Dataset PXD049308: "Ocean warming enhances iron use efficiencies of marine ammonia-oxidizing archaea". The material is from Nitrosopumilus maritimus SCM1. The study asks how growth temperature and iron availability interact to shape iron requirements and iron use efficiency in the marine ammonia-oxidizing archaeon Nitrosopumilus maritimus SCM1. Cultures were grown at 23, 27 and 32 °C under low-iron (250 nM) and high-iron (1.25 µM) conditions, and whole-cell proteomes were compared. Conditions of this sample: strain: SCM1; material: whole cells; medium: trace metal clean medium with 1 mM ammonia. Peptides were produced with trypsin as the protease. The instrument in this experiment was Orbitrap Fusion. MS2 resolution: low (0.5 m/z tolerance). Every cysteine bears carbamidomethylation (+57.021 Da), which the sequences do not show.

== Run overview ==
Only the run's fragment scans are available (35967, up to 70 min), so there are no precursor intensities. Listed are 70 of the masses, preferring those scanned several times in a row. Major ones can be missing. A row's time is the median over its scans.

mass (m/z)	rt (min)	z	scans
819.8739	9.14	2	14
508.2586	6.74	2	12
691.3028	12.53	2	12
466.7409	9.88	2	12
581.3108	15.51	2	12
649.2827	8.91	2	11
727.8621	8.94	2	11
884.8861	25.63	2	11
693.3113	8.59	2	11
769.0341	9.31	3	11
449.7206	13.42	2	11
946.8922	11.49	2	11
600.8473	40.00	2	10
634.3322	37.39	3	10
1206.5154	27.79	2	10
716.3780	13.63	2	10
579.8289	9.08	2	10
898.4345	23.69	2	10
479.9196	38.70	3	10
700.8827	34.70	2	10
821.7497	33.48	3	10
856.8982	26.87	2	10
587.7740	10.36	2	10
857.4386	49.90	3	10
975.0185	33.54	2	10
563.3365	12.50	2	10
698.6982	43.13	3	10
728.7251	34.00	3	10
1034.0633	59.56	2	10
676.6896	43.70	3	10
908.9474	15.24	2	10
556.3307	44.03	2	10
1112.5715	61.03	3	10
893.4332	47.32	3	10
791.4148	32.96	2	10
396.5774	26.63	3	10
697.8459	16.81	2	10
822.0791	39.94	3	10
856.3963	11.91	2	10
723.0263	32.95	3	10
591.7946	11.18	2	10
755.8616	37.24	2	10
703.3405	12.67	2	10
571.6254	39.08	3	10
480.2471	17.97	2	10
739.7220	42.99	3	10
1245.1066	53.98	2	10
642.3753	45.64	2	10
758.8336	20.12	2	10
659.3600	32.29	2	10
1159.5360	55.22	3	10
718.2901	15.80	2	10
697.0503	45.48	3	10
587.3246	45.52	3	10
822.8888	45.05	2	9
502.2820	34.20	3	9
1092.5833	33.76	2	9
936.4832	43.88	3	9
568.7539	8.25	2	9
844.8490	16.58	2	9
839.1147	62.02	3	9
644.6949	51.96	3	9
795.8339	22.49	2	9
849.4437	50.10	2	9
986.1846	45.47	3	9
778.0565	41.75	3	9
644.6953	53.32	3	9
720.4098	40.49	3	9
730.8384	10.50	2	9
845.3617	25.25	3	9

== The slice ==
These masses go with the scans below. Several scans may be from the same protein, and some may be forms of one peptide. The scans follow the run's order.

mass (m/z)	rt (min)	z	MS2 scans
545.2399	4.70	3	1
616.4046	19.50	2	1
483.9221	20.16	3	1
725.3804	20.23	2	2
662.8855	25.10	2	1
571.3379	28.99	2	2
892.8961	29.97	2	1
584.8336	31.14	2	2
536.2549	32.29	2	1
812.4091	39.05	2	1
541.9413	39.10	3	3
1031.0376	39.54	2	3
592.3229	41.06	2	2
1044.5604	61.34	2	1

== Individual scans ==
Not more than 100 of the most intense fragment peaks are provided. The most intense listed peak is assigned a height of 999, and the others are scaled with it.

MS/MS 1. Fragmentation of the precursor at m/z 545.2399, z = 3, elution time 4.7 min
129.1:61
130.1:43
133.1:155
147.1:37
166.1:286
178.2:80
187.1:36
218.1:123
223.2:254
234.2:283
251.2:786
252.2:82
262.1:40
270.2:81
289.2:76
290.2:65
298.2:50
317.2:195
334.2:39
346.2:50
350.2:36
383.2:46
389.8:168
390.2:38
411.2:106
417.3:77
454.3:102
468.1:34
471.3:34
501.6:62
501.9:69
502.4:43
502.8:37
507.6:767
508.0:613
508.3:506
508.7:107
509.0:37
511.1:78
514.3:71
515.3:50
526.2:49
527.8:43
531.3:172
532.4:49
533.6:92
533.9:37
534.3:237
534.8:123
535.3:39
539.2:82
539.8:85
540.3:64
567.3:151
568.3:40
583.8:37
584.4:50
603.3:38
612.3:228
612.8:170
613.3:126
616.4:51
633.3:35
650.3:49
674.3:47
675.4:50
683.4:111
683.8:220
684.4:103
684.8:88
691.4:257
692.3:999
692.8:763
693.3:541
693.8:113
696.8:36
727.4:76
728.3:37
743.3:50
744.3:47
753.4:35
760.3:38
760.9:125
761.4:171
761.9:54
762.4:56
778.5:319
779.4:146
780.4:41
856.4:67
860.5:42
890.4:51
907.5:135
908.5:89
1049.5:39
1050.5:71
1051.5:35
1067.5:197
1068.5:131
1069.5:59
Suggested sequence: LHCGVCESCNNRK, secure, 99%
Peaks accounted for: y1-18 (129.1); y1 (147.1); a2 (223.2); b2 (251.2); a3 (383.2); y6^2+ or y9^3+ (389.8); b3 (411.2); y3 (417.3); y7^2+ (454.3); y12^3+ (507.6); y4-17 (514.3); y4 (531.3); y4 iso1 (532.4); y8^2+ (534.3); b5 (567.3); b5 iso1 (568.3); y9^2+ (583.8); y10^2+ (612.3); y11-18^2+ (683.4); y5 (691.4); y11^2+ (692.3); b6 (727.4); b6 iso1 (728.3); y12^2+ (760.9); y6 (778.5); y6 iso1 (779.4); b7 (856.4); y7 (907.5); y7 iso1 (908.5); y8 (1067.5); y8 iso1 (1068.5)

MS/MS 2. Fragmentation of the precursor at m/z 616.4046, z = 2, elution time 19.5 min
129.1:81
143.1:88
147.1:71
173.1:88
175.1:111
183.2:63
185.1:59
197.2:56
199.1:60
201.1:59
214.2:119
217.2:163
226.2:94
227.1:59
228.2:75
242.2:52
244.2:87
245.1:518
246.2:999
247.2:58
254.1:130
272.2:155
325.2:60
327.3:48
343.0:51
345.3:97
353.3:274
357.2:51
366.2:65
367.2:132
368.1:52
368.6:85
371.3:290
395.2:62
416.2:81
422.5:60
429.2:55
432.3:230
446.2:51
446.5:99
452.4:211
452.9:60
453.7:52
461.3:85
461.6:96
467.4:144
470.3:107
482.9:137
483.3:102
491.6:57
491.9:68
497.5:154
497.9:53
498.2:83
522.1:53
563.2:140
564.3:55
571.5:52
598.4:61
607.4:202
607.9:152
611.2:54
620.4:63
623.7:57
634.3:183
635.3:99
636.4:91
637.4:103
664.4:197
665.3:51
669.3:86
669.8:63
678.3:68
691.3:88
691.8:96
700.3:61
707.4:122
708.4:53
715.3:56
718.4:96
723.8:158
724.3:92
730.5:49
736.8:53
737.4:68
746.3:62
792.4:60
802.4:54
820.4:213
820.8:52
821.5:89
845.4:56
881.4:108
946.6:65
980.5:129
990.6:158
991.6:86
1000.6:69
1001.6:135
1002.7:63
Suggested sequence: no peptide assigned

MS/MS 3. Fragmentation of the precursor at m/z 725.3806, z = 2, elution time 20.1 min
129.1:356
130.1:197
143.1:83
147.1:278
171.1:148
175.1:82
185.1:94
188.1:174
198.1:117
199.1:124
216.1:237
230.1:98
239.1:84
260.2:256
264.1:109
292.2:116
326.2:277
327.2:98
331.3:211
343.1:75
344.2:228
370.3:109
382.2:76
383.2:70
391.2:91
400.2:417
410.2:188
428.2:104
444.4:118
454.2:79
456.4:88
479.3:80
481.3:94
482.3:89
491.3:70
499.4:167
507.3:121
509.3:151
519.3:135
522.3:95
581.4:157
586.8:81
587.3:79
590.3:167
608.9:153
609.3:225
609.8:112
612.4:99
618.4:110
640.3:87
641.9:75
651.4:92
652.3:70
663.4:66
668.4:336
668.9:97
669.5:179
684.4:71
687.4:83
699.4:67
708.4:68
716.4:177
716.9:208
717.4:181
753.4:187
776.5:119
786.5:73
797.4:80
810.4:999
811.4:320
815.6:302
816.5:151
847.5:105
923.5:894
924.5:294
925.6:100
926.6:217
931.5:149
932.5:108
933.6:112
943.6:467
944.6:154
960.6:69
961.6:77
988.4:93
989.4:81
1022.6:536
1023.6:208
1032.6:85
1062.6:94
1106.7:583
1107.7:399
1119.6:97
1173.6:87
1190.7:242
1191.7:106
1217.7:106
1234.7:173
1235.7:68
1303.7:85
Suggested sequence: NTQYQFSHIAIK, secure, 99%
Peaks accounted for: y1-18 (129.1); y1 (147.1); a2 (188.1); b2-18 (198.1); b2-17 (199.1); b2 (216.1); y2 (260.2); b3-18 (326.2); y3 (331.3); b3 (344.2); y4 (444.4); a4 (479.3); b4 (507.3); y5 (581.4); y6-17 (651.4); y6 (668.4); parent-18^2+ (716.4); y7-18 (797.4); y7 (815.6); y7 iso1 (816.5); y8-17 (926.6); y8 (943.6); y8 iso1 (944.6); b8-18 (988.4); y9 (1106.7); y9 iso1 (1107.7); b9 (1119.6); b10-17 (1173.6); b10 (1190.7); b10 iso1 (1191.7); y10 (1234.7); y10 iso1 (1235.7); b11 (1303.7)

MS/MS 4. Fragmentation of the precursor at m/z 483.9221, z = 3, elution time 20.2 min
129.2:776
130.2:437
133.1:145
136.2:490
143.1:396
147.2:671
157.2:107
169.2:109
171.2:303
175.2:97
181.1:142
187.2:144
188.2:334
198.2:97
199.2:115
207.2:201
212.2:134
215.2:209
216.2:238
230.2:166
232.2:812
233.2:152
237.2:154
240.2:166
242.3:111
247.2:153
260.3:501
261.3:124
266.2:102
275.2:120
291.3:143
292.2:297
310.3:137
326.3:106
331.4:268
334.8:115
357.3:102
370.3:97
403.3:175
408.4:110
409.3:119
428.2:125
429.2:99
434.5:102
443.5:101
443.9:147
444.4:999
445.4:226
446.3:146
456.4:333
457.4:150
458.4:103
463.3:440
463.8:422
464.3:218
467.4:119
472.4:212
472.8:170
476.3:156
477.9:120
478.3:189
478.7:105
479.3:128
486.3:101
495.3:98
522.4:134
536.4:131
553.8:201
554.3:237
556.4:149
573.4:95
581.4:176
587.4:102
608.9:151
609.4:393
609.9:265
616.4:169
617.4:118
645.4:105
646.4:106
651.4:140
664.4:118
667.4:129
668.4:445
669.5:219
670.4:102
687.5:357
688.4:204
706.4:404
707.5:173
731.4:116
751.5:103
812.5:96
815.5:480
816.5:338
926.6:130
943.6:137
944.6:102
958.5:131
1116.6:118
Same neutral mass as scan 3, in a different charge state and at about the same time. Recurring here: scan 3's b2, y1, y2, y3, y4, y5, y7 and y8.
Suggested sequence: NTQYQFSHIAIK, secure, 99%
Peaks accounted for: y1-18 (129.2); imm. Y (136.2); y1 (147.2); a2 (188.2); b2-17 (199.2); b2 (216.2); y2-18 (242.3); y2 (260.3); y3 (331.4); y6^2+ (334.8); y7^2+ (408.4); y4 (444.4); y4 iso1 (445.4); y8^2+ (472.4); y9^2+ (553.8); y5 (581.4); y6 or y11^2+ (668.4); y7 (815.5); y8 (943.6); y8 iso1 (944.6)

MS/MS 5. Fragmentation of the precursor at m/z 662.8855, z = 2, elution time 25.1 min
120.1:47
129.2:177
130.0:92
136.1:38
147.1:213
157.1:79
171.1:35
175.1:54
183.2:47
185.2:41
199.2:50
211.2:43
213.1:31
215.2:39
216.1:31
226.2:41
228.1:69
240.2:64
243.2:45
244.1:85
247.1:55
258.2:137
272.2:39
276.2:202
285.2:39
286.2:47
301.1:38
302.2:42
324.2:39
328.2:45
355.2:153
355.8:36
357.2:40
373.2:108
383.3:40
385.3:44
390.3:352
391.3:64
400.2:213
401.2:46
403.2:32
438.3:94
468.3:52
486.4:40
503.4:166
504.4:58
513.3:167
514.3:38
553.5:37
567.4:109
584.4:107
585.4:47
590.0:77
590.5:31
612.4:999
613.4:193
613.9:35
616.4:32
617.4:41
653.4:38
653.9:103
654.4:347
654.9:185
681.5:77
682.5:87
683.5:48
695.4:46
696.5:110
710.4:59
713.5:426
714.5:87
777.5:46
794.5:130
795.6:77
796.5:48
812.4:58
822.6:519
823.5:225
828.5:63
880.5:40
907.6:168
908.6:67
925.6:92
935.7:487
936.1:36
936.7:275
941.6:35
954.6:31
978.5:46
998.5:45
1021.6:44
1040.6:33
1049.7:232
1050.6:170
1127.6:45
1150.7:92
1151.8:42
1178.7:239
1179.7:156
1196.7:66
Suggested sequence: RQDLVPLLNEK, secure, 99%
Peaks accounted for: a1 or y1-18 (129.2); y1 (147.1); y2-18 (258.2); y2 (276.2); b2 (285.2); y3-17 (373.2); b3-17 (383.3); y3 (390.3); y3 iso1 (391.3); b3 (400.2); b3 iso1 (401.2); y4-17 (486.4); y4 (503.4); y4 iso1 (504.4); b4 (513.3); b4 iso1 (514.3); a5 (584.4); b5 (612.4); b5 iso1 (613.4); y5 (616.4); parent-18^2+ (653.9); a6 (681.5); y6-18 (695.4); y6-17 (696.5); y6 (713.5); y6 iso1 (714.5); y7-18 or a7 (794.5); b7 (822.6); b7 iso1 (823.5); y8-18 or a8 (907.6); y8 (925.6); b8 (935.7); a9 (1021.6); b9 (1049.7); b9 iso1 (1050.6); y10-18 or a10 (1150.7); b10 (1178.7); b10 iso1 (1179.7)

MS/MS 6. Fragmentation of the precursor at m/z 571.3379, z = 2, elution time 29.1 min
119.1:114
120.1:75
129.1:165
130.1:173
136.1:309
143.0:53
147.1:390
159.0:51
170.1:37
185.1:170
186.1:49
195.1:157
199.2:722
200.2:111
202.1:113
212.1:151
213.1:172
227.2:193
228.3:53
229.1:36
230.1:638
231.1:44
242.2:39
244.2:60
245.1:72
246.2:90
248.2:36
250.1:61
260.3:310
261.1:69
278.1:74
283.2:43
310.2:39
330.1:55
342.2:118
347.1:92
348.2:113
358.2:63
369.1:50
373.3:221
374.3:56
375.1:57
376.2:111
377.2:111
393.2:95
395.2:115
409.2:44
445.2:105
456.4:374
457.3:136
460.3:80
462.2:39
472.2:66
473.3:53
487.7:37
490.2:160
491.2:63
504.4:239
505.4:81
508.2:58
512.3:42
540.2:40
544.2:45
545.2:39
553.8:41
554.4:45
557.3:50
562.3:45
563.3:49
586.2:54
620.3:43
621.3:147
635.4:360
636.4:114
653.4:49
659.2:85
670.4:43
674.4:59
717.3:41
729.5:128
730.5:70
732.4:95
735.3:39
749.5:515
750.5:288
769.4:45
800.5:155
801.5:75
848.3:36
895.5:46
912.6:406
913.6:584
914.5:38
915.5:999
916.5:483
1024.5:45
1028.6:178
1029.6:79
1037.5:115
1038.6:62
Suggested sequence: IIDACLPIVK, secure, 99%
Peaks accounted for: y1-18 (129.1); y1-17 (130.1); y1 (147.1); a2 (199.2); b2 (227.2); y2 (246.2); b3 (342.2); b4-18 (395.2); y4 (456.4); y4 iso1 (457.3); y6 (729.5); y6 iso1 (730.5); y7 (800.5); y7 iso1 (801.5); y8 (915.5); y8 iso1 (916.5); y9 (1028.6); y9 iso1 (1029.6)

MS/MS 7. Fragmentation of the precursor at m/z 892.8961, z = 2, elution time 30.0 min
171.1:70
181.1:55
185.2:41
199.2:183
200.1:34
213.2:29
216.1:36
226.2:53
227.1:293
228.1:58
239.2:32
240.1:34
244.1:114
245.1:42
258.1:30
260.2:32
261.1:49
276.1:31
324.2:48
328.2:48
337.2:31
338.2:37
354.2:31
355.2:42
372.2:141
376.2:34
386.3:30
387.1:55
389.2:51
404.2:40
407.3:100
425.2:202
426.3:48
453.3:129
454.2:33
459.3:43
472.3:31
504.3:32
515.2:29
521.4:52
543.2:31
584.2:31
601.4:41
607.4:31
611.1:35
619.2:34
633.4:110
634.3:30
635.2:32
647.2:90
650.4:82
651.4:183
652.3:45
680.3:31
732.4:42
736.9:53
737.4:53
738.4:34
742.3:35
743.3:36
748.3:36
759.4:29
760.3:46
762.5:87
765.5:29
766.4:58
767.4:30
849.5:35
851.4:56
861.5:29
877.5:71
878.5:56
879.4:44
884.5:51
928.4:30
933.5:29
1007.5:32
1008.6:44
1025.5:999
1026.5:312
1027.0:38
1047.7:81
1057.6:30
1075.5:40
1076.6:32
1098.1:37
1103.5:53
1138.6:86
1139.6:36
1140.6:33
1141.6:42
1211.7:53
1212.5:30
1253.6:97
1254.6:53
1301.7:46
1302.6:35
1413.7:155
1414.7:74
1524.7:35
Suggested sequence: NEQCDIPYDENFLK, secure, 99%
Peaks accounted for: a2 (216.1); b2-18 (226.2); b2-17 (227.1); b2 (244.1); y2 (260.2); b3-18 (354.2); b3-17 (355.2); b3 (372.2); y3-18 (389.2); y3 (407.3); b4-17 (515.2); y4 (521.4); a5 (619.2); y5-17 (633.4); y5-17 iso1 (634.3); b5 (647.2); y5 (650.4); a6 (732.4); b6-18 (742.3); b6-17 (743.3); y6-17 (748.3); b6 (760.3); y12-18^2+ (762.5); y6 (765.5); y7 (928.4); y8-18 (1007.5); y8-17 (1008.6); y8 (1025.5); y8 iso1 (1026.5); y9 (1138.6); y9 iso1 (1139.6); y10 (1253.6); y10 iso1 (1254.6); y11 (1413.7); y11 iso1 (1414.7); y12-17 (1524.7)

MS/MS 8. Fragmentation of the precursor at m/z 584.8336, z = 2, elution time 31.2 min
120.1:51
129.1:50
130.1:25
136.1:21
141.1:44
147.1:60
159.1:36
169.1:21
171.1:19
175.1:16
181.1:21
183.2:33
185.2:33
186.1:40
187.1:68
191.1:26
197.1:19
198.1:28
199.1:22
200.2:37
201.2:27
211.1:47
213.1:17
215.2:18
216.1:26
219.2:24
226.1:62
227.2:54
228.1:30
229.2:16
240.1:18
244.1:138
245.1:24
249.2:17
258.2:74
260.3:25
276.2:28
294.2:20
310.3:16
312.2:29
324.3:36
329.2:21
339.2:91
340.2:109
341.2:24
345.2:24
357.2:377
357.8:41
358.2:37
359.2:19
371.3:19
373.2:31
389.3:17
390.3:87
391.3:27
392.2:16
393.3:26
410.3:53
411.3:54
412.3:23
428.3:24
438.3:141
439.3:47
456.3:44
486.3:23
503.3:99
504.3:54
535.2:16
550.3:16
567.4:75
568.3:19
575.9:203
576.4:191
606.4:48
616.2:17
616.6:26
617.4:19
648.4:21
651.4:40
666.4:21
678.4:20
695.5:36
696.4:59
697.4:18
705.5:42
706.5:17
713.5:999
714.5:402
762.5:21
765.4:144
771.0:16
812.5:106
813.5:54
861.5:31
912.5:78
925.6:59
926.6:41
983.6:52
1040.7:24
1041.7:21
Against scan 5, this peptide measures about 156.10 Da lighter. Recurring here: that scan's y1, y2, y3, y4, y6 and y8. Shifted by that mass: that scan's b3 to 244.1 (b2 here), b4 to 357.2 (b3 here), b5 to 456.3 (b4 here), b7 to 666.4 (b6 here).
Suggested sequence: QDLVPLLNEK, secure, 99%
Peaks accounted for: y1-18 (129.1); y1 (147.1); a2 (216.1); b2-18 (226.1); b2 (244.1); y2-18 (258.2); y2 (276.2); a3 (329.2); b3-18 (339.2); b3-17 (340.2); b3 (357.2); y3-17 (373.2); y3 (390.3); y3 iso1 (391.3); a4 (428.3); b4-18 (438.3); b4 (456.3); y4-17 (486.3); y4 (503.3); parent-18^2+ (575.9); b6-18 (648.4); b6 (666.4); y6-18 (695.5); y6-17 (696.4); y6-17 iso1 (697.4); y6 (713.5); y6 iso1 (714.5); b7-17 (762.5); y7 (812.5); y7 iso1 (813.5); y8 (925.6); y8 iso1 (926.6); y9 (1040.7)

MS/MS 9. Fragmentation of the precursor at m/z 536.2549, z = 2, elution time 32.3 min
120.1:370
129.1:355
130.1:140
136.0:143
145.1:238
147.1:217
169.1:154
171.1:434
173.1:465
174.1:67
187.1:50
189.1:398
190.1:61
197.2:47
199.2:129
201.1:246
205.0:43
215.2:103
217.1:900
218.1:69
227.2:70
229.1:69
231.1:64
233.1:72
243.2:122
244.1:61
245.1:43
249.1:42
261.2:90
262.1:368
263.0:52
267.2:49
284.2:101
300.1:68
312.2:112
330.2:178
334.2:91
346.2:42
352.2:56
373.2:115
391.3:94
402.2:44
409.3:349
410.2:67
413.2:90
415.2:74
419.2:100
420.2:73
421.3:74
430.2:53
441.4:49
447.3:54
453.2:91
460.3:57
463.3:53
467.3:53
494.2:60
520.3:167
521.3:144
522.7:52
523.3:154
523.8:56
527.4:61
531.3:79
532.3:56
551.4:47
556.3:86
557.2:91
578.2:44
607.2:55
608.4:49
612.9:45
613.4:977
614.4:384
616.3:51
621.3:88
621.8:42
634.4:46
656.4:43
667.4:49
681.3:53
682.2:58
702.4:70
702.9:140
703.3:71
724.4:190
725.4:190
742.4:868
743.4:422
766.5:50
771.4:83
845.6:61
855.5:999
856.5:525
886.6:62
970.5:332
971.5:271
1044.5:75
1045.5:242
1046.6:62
Suggested sequence: TDLEGFFDK, secure, 99%
Peaks accounted for: imm. F (120.1); y1-18 (129.1); y1 (147.1); a2 (189.1); b2-18 (199.2); b2 (217.1); y2 (262.1); b3-18 (312.2); b3 (330.2); y3-18 (391.3); y3 (409.3); y3 iso1 (410.2); y4 (556.3); y5 (613.4); y5 iso1 (614.4); y6-18 (724.4); y6 (742.4); y6 iso1 (743.4); y7 (855.5); y7 iso1 (856.5); y8 (970.5)

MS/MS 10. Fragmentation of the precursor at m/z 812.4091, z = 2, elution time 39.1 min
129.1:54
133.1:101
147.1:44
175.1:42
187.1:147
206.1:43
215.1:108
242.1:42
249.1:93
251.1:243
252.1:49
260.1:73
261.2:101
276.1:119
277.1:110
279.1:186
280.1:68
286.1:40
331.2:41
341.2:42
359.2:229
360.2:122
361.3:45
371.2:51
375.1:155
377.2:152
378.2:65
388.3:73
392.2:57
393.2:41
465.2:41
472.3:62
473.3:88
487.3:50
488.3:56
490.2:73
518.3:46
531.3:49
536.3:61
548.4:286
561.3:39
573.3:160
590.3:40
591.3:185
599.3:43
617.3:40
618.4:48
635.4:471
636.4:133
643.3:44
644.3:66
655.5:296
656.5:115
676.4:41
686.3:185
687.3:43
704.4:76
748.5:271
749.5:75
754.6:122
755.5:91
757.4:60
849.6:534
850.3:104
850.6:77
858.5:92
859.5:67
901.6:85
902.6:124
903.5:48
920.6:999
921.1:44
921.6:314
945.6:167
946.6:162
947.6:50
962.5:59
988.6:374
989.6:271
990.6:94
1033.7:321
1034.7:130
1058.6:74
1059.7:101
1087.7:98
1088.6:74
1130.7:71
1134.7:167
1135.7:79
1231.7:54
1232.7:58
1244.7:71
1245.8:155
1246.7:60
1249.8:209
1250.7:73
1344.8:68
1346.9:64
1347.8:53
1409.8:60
Suggested sequence: DVCDTIATISPYIR, secure, 99%
Peaks accounted for: y1 (175.1); a2 (187.1); b2 (215.1); b3 (375.1); b4-18 (472.3); b4 (490.2); y4-17 (531.3); y4 (548.4); b5-18 (573.3); b5 (591.3); y5-18 (617.3); y5-17 (618.4); y5 (635.4); y5 iso1 (636.4); a6 (676.4); b6-18 (686.3); b6 (704.4); y6 (748.5); y6 iso1 (749.5); b7-18 (757.4); y7 (849.6); y8-18 (902.6); y8 (920.6); y9 (1033.7); y9 iso1 (1034.7); b10-18 (1058.6); y10 (1134.7); y10 iso1 (1135.7); y11-18 (1231.7); y11-17 (1232.7); y11 (1249.8); y11 iso1 (1250.7); y12 (1409.8)

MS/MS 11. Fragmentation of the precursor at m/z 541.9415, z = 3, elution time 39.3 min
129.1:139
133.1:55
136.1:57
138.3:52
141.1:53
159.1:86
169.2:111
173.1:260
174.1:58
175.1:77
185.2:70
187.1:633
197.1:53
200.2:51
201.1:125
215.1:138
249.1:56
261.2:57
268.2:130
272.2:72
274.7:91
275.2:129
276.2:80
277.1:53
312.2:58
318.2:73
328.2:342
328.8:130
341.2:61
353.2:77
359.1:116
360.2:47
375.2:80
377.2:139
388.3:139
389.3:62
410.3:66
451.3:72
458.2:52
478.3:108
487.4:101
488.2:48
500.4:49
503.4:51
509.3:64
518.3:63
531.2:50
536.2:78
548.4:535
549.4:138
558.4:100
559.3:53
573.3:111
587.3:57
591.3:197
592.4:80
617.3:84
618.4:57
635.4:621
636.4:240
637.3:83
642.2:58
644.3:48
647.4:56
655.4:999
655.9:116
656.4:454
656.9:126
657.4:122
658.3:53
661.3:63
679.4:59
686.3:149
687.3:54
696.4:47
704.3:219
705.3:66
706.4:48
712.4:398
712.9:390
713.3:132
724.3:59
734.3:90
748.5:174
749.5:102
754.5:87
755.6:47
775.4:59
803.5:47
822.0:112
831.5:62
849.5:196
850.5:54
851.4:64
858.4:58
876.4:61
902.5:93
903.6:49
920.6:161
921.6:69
The same neutral mass as scan 10, in a different charge state and at about the same time. Shared peaks include scan 10's b5, b6, y1, y4, y5, y6, y7 and y8.
Suggested sequence: DVCDTIATISPYIR, secure, 99%
Peaks accounted for: imm. Y (136.1); y1 (175.1); a2 (187.1); b2-18 (197.1); b2 (215.1); y4^2+ (274.7); b3 (375.2); b7^2+ (388.3); y3 (451.3); y4 (548.4); y4 iso1 (549.4); b5-18 (573.3); b5 (591.3); b5 iso1 (592.4); y5 (635.4); y5 iso1 (636.4); b6-18 (686.3); b6-18 iso1 (687.3); b6 (704.3); y6 (748.5); y6 iso1 (749.5); b7 (775.4); y7 (849.5); y7 iso1 (850.5); b8 (876.4); y8-18 (902.5); y8-18 iso1 (903.6); y8 (920.6); y8 iso1 (921.6)

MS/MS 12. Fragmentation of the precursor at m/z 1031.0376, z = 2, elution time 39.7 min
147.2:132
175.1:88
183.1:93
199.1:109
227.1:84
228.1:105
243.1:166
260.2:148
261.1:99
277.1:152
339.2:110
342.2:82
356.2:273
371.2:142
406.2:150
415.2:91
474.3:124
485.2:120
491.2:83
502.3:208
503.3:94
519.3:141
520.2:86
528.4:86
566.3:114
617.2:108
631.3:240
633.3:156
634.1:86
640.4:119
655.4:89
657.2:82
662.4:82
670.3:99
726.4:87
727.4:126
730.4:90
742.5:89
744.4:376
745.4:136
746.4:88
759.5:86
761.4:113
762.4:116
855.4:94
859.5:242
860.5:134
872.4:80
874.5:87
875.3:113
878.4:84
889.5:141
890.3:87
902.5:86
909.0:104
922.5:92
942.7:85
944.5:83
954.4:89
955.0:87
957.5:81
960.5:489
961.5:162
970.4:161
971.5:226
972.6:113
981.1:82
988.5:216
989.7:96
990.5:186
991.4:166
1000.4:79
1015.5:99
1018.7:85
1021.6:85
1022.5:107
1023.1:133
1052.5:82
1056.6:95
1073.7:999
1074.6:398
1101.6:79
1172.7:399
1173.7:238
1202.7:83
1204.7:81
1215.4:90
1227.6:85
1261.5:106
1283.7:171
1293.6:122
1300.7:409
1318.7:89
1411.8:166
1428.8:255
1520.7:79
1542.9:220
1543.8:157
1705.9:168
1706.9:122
Suggested sequence: INQYNQQVLTDLENQIK, secure, 99%
Peaks accounted for: y1 (147.2); b2 (228.1); y2 (260.2); b3-17 (339.2); b3 (356.2); a4 (491.2); y4 (502.3); y4 iso1 (503.3); b4 (519.3); y5 (631.3); b5 (633.3); y6-17 (727.4); y6 (744.4); y6 iso1 (745.4); b6 (761.4); y7 (859.5); y7 iso1 (860.5); b7-17 (872.4); b7 (889.5); b7 iso1 (890.3); y8 (960.5); y8 iso1 (961.5); b8-18 (970.4); b8-17 (971.5); b8-17 iso1 (972.6); b8 (988.5); y9-17 (1056.6); y9 (1073.7); y9 iso1 (1074.6); b9 (1101.6); y10 (1172.7); y10 iso1 (1173.7); b10 (1202.7); y11-17 (1283.7); y11 (1300.7); y12-17 (1411.8); y12 (1428.8); y13 (1542.9); y13 iso1 (1543.8); y14 (1705.9); y14 iso1 (1706.9)

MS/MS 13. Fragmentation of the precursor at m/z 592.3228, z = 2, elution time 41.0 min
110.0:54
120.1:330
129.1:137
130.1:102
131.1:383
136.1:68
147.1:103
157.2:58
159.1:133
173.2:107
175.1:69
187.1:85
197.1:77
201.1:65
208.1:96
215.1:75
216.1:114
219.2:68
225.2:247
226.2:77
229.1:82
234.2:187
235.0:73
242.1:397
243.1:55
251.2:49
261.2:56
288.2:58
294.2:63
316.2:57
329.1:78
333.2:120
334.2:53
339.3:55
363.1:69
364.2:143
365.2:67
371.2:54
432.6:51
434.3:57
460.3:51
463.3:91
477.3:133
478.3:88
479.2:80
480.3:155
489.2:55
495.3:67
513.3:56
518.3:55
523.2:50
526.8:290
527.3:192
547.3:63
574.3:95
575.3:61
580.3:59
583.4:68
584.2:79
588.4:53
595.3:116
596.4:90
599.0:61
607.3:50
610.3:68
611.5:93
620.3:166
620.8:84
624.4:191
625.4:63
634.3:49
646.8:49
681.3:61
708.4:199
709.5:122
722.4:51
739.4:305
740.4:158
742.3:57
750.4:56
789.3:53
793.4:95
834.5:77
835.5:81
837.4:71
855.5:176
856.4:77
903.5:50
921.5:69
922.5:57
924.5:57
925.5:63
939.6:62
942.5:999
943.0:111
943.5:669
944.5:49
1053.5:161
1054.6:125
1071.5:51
Suggested sequence: LQSFLDFVSK, secure, 99%
Peaks accounted for: imm. F (120.1); y1-18 (129.1); y1 (147.1); y2-18 (216.1); b2-17 (225.2); y2 (234.2); b2 (242.1); y3-17 (316.2); b3 (329.1); y3 (333.2); y4-17 (463.3); y4 (480.3); y5 (595.3); y6 (708.4); b7-17 (834.5); y7-18 (837.4); y7 (855.5); y7 iso1 (856.4); y8-18 (924.5); y8-17 (925.5); y8 (942.5); y9-17 (1053.5); y9-17 iso1 (1054.6)

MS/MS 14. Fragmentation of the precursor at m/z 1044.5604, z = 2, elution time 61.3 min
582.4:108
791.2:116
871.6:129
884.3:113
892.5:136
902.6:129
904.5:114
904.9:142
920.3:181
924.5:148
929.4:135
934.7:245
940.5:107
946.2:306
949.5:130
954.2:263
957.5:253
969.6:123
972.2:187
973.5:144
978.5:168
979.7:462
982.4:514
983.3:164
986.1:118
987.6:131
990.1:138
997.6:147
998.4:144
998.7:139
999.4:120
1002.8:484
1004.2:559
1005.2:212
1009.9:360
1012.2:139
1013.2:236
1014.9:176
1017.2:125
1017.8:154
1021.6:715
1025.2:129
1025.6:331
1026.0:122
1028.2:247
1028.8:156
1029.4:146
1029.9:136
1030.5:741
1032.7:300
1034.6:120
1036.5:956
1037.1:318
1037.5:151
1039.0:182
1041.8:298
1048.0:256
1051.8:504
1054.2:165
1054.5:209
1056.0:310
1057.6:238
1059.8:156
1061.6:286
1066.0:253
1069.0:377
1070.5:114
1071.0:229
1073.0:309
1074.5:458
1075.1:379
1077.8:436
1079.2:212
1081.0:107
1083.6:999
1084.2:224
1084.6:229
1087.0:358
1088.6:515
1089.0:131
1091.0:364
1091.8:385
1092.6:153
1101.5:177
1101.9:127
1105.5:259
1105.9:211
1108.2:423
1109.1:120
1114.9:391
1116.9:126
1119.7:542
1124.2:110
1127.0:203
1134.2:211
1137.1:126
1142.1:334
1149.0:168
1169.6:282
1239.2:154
Suggested sequence: FYPIIEEIPIMLPDELR, uncertain, 60%
Peaks accounted for: b7 (892.5); b8-18 (987.6); y9 (1083.6)

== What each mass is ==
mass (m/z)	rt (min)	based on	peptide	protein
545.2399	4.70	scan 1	LHCGVCESCNNRK	7-cyano-7-deazaguanine synthase (A9A531)
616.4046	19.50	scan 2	unassigned	-
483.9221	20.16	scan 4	NTQYQFSHIAIK	Uncharacterized protein (A9A4H7)
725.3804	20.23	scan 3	NTQYQFSHIAIK	Uncharacterized protein (A9A4H7)
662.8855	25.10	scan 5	RQDLVPLLNEK	Uncharacterized protein (A9A4H7)
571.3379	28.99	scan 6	IIDACLPIVK	Uncharacterized protein (A9A4H7)
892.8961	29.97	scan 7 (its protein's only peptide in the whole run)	NEQCDIPYDENFLK	Uncharacterized protein (A9A3R8) (rests on one peptide)
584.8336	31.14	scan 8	QDLVPLLNEK	Uncharacterized protein (A9A4H7)
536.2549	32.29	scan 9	TDLEGFFDK	Uncharacterized protein (A9A4H7)
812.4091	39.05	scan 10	DVCDTIATISPYIR	Uncharacterized protein (A9A4H7)
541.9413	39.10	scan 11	DVCDTIATISPYIR	Uncharacterized protein (A9A4H7)
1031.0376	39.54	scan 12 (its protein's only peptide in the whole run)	INQYNQQVLTDLENQIK	Uncharacterized protein (A9A2T0) (rests on one peptide)
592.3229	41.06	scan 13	LQSFLDFVSK	Roadblock/LAMTOR2 domain-containing protein (A9A3G0)
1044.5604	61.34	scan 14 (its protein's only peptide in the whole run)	FYPIIEEIPIMLPDELR (uncertain)	Trm112p-like protein (A9A314), if the peptide is right (rests on one peptide)

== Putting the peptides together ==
- Scans 3, 4, 5, 6, 8, 9, 10 and 11: 6 peptides of Uncharacterized protein (Nmar_1059, A9A4H7). These scans cover residues 8-21, 38-69 and 112-121 of its 124 residues.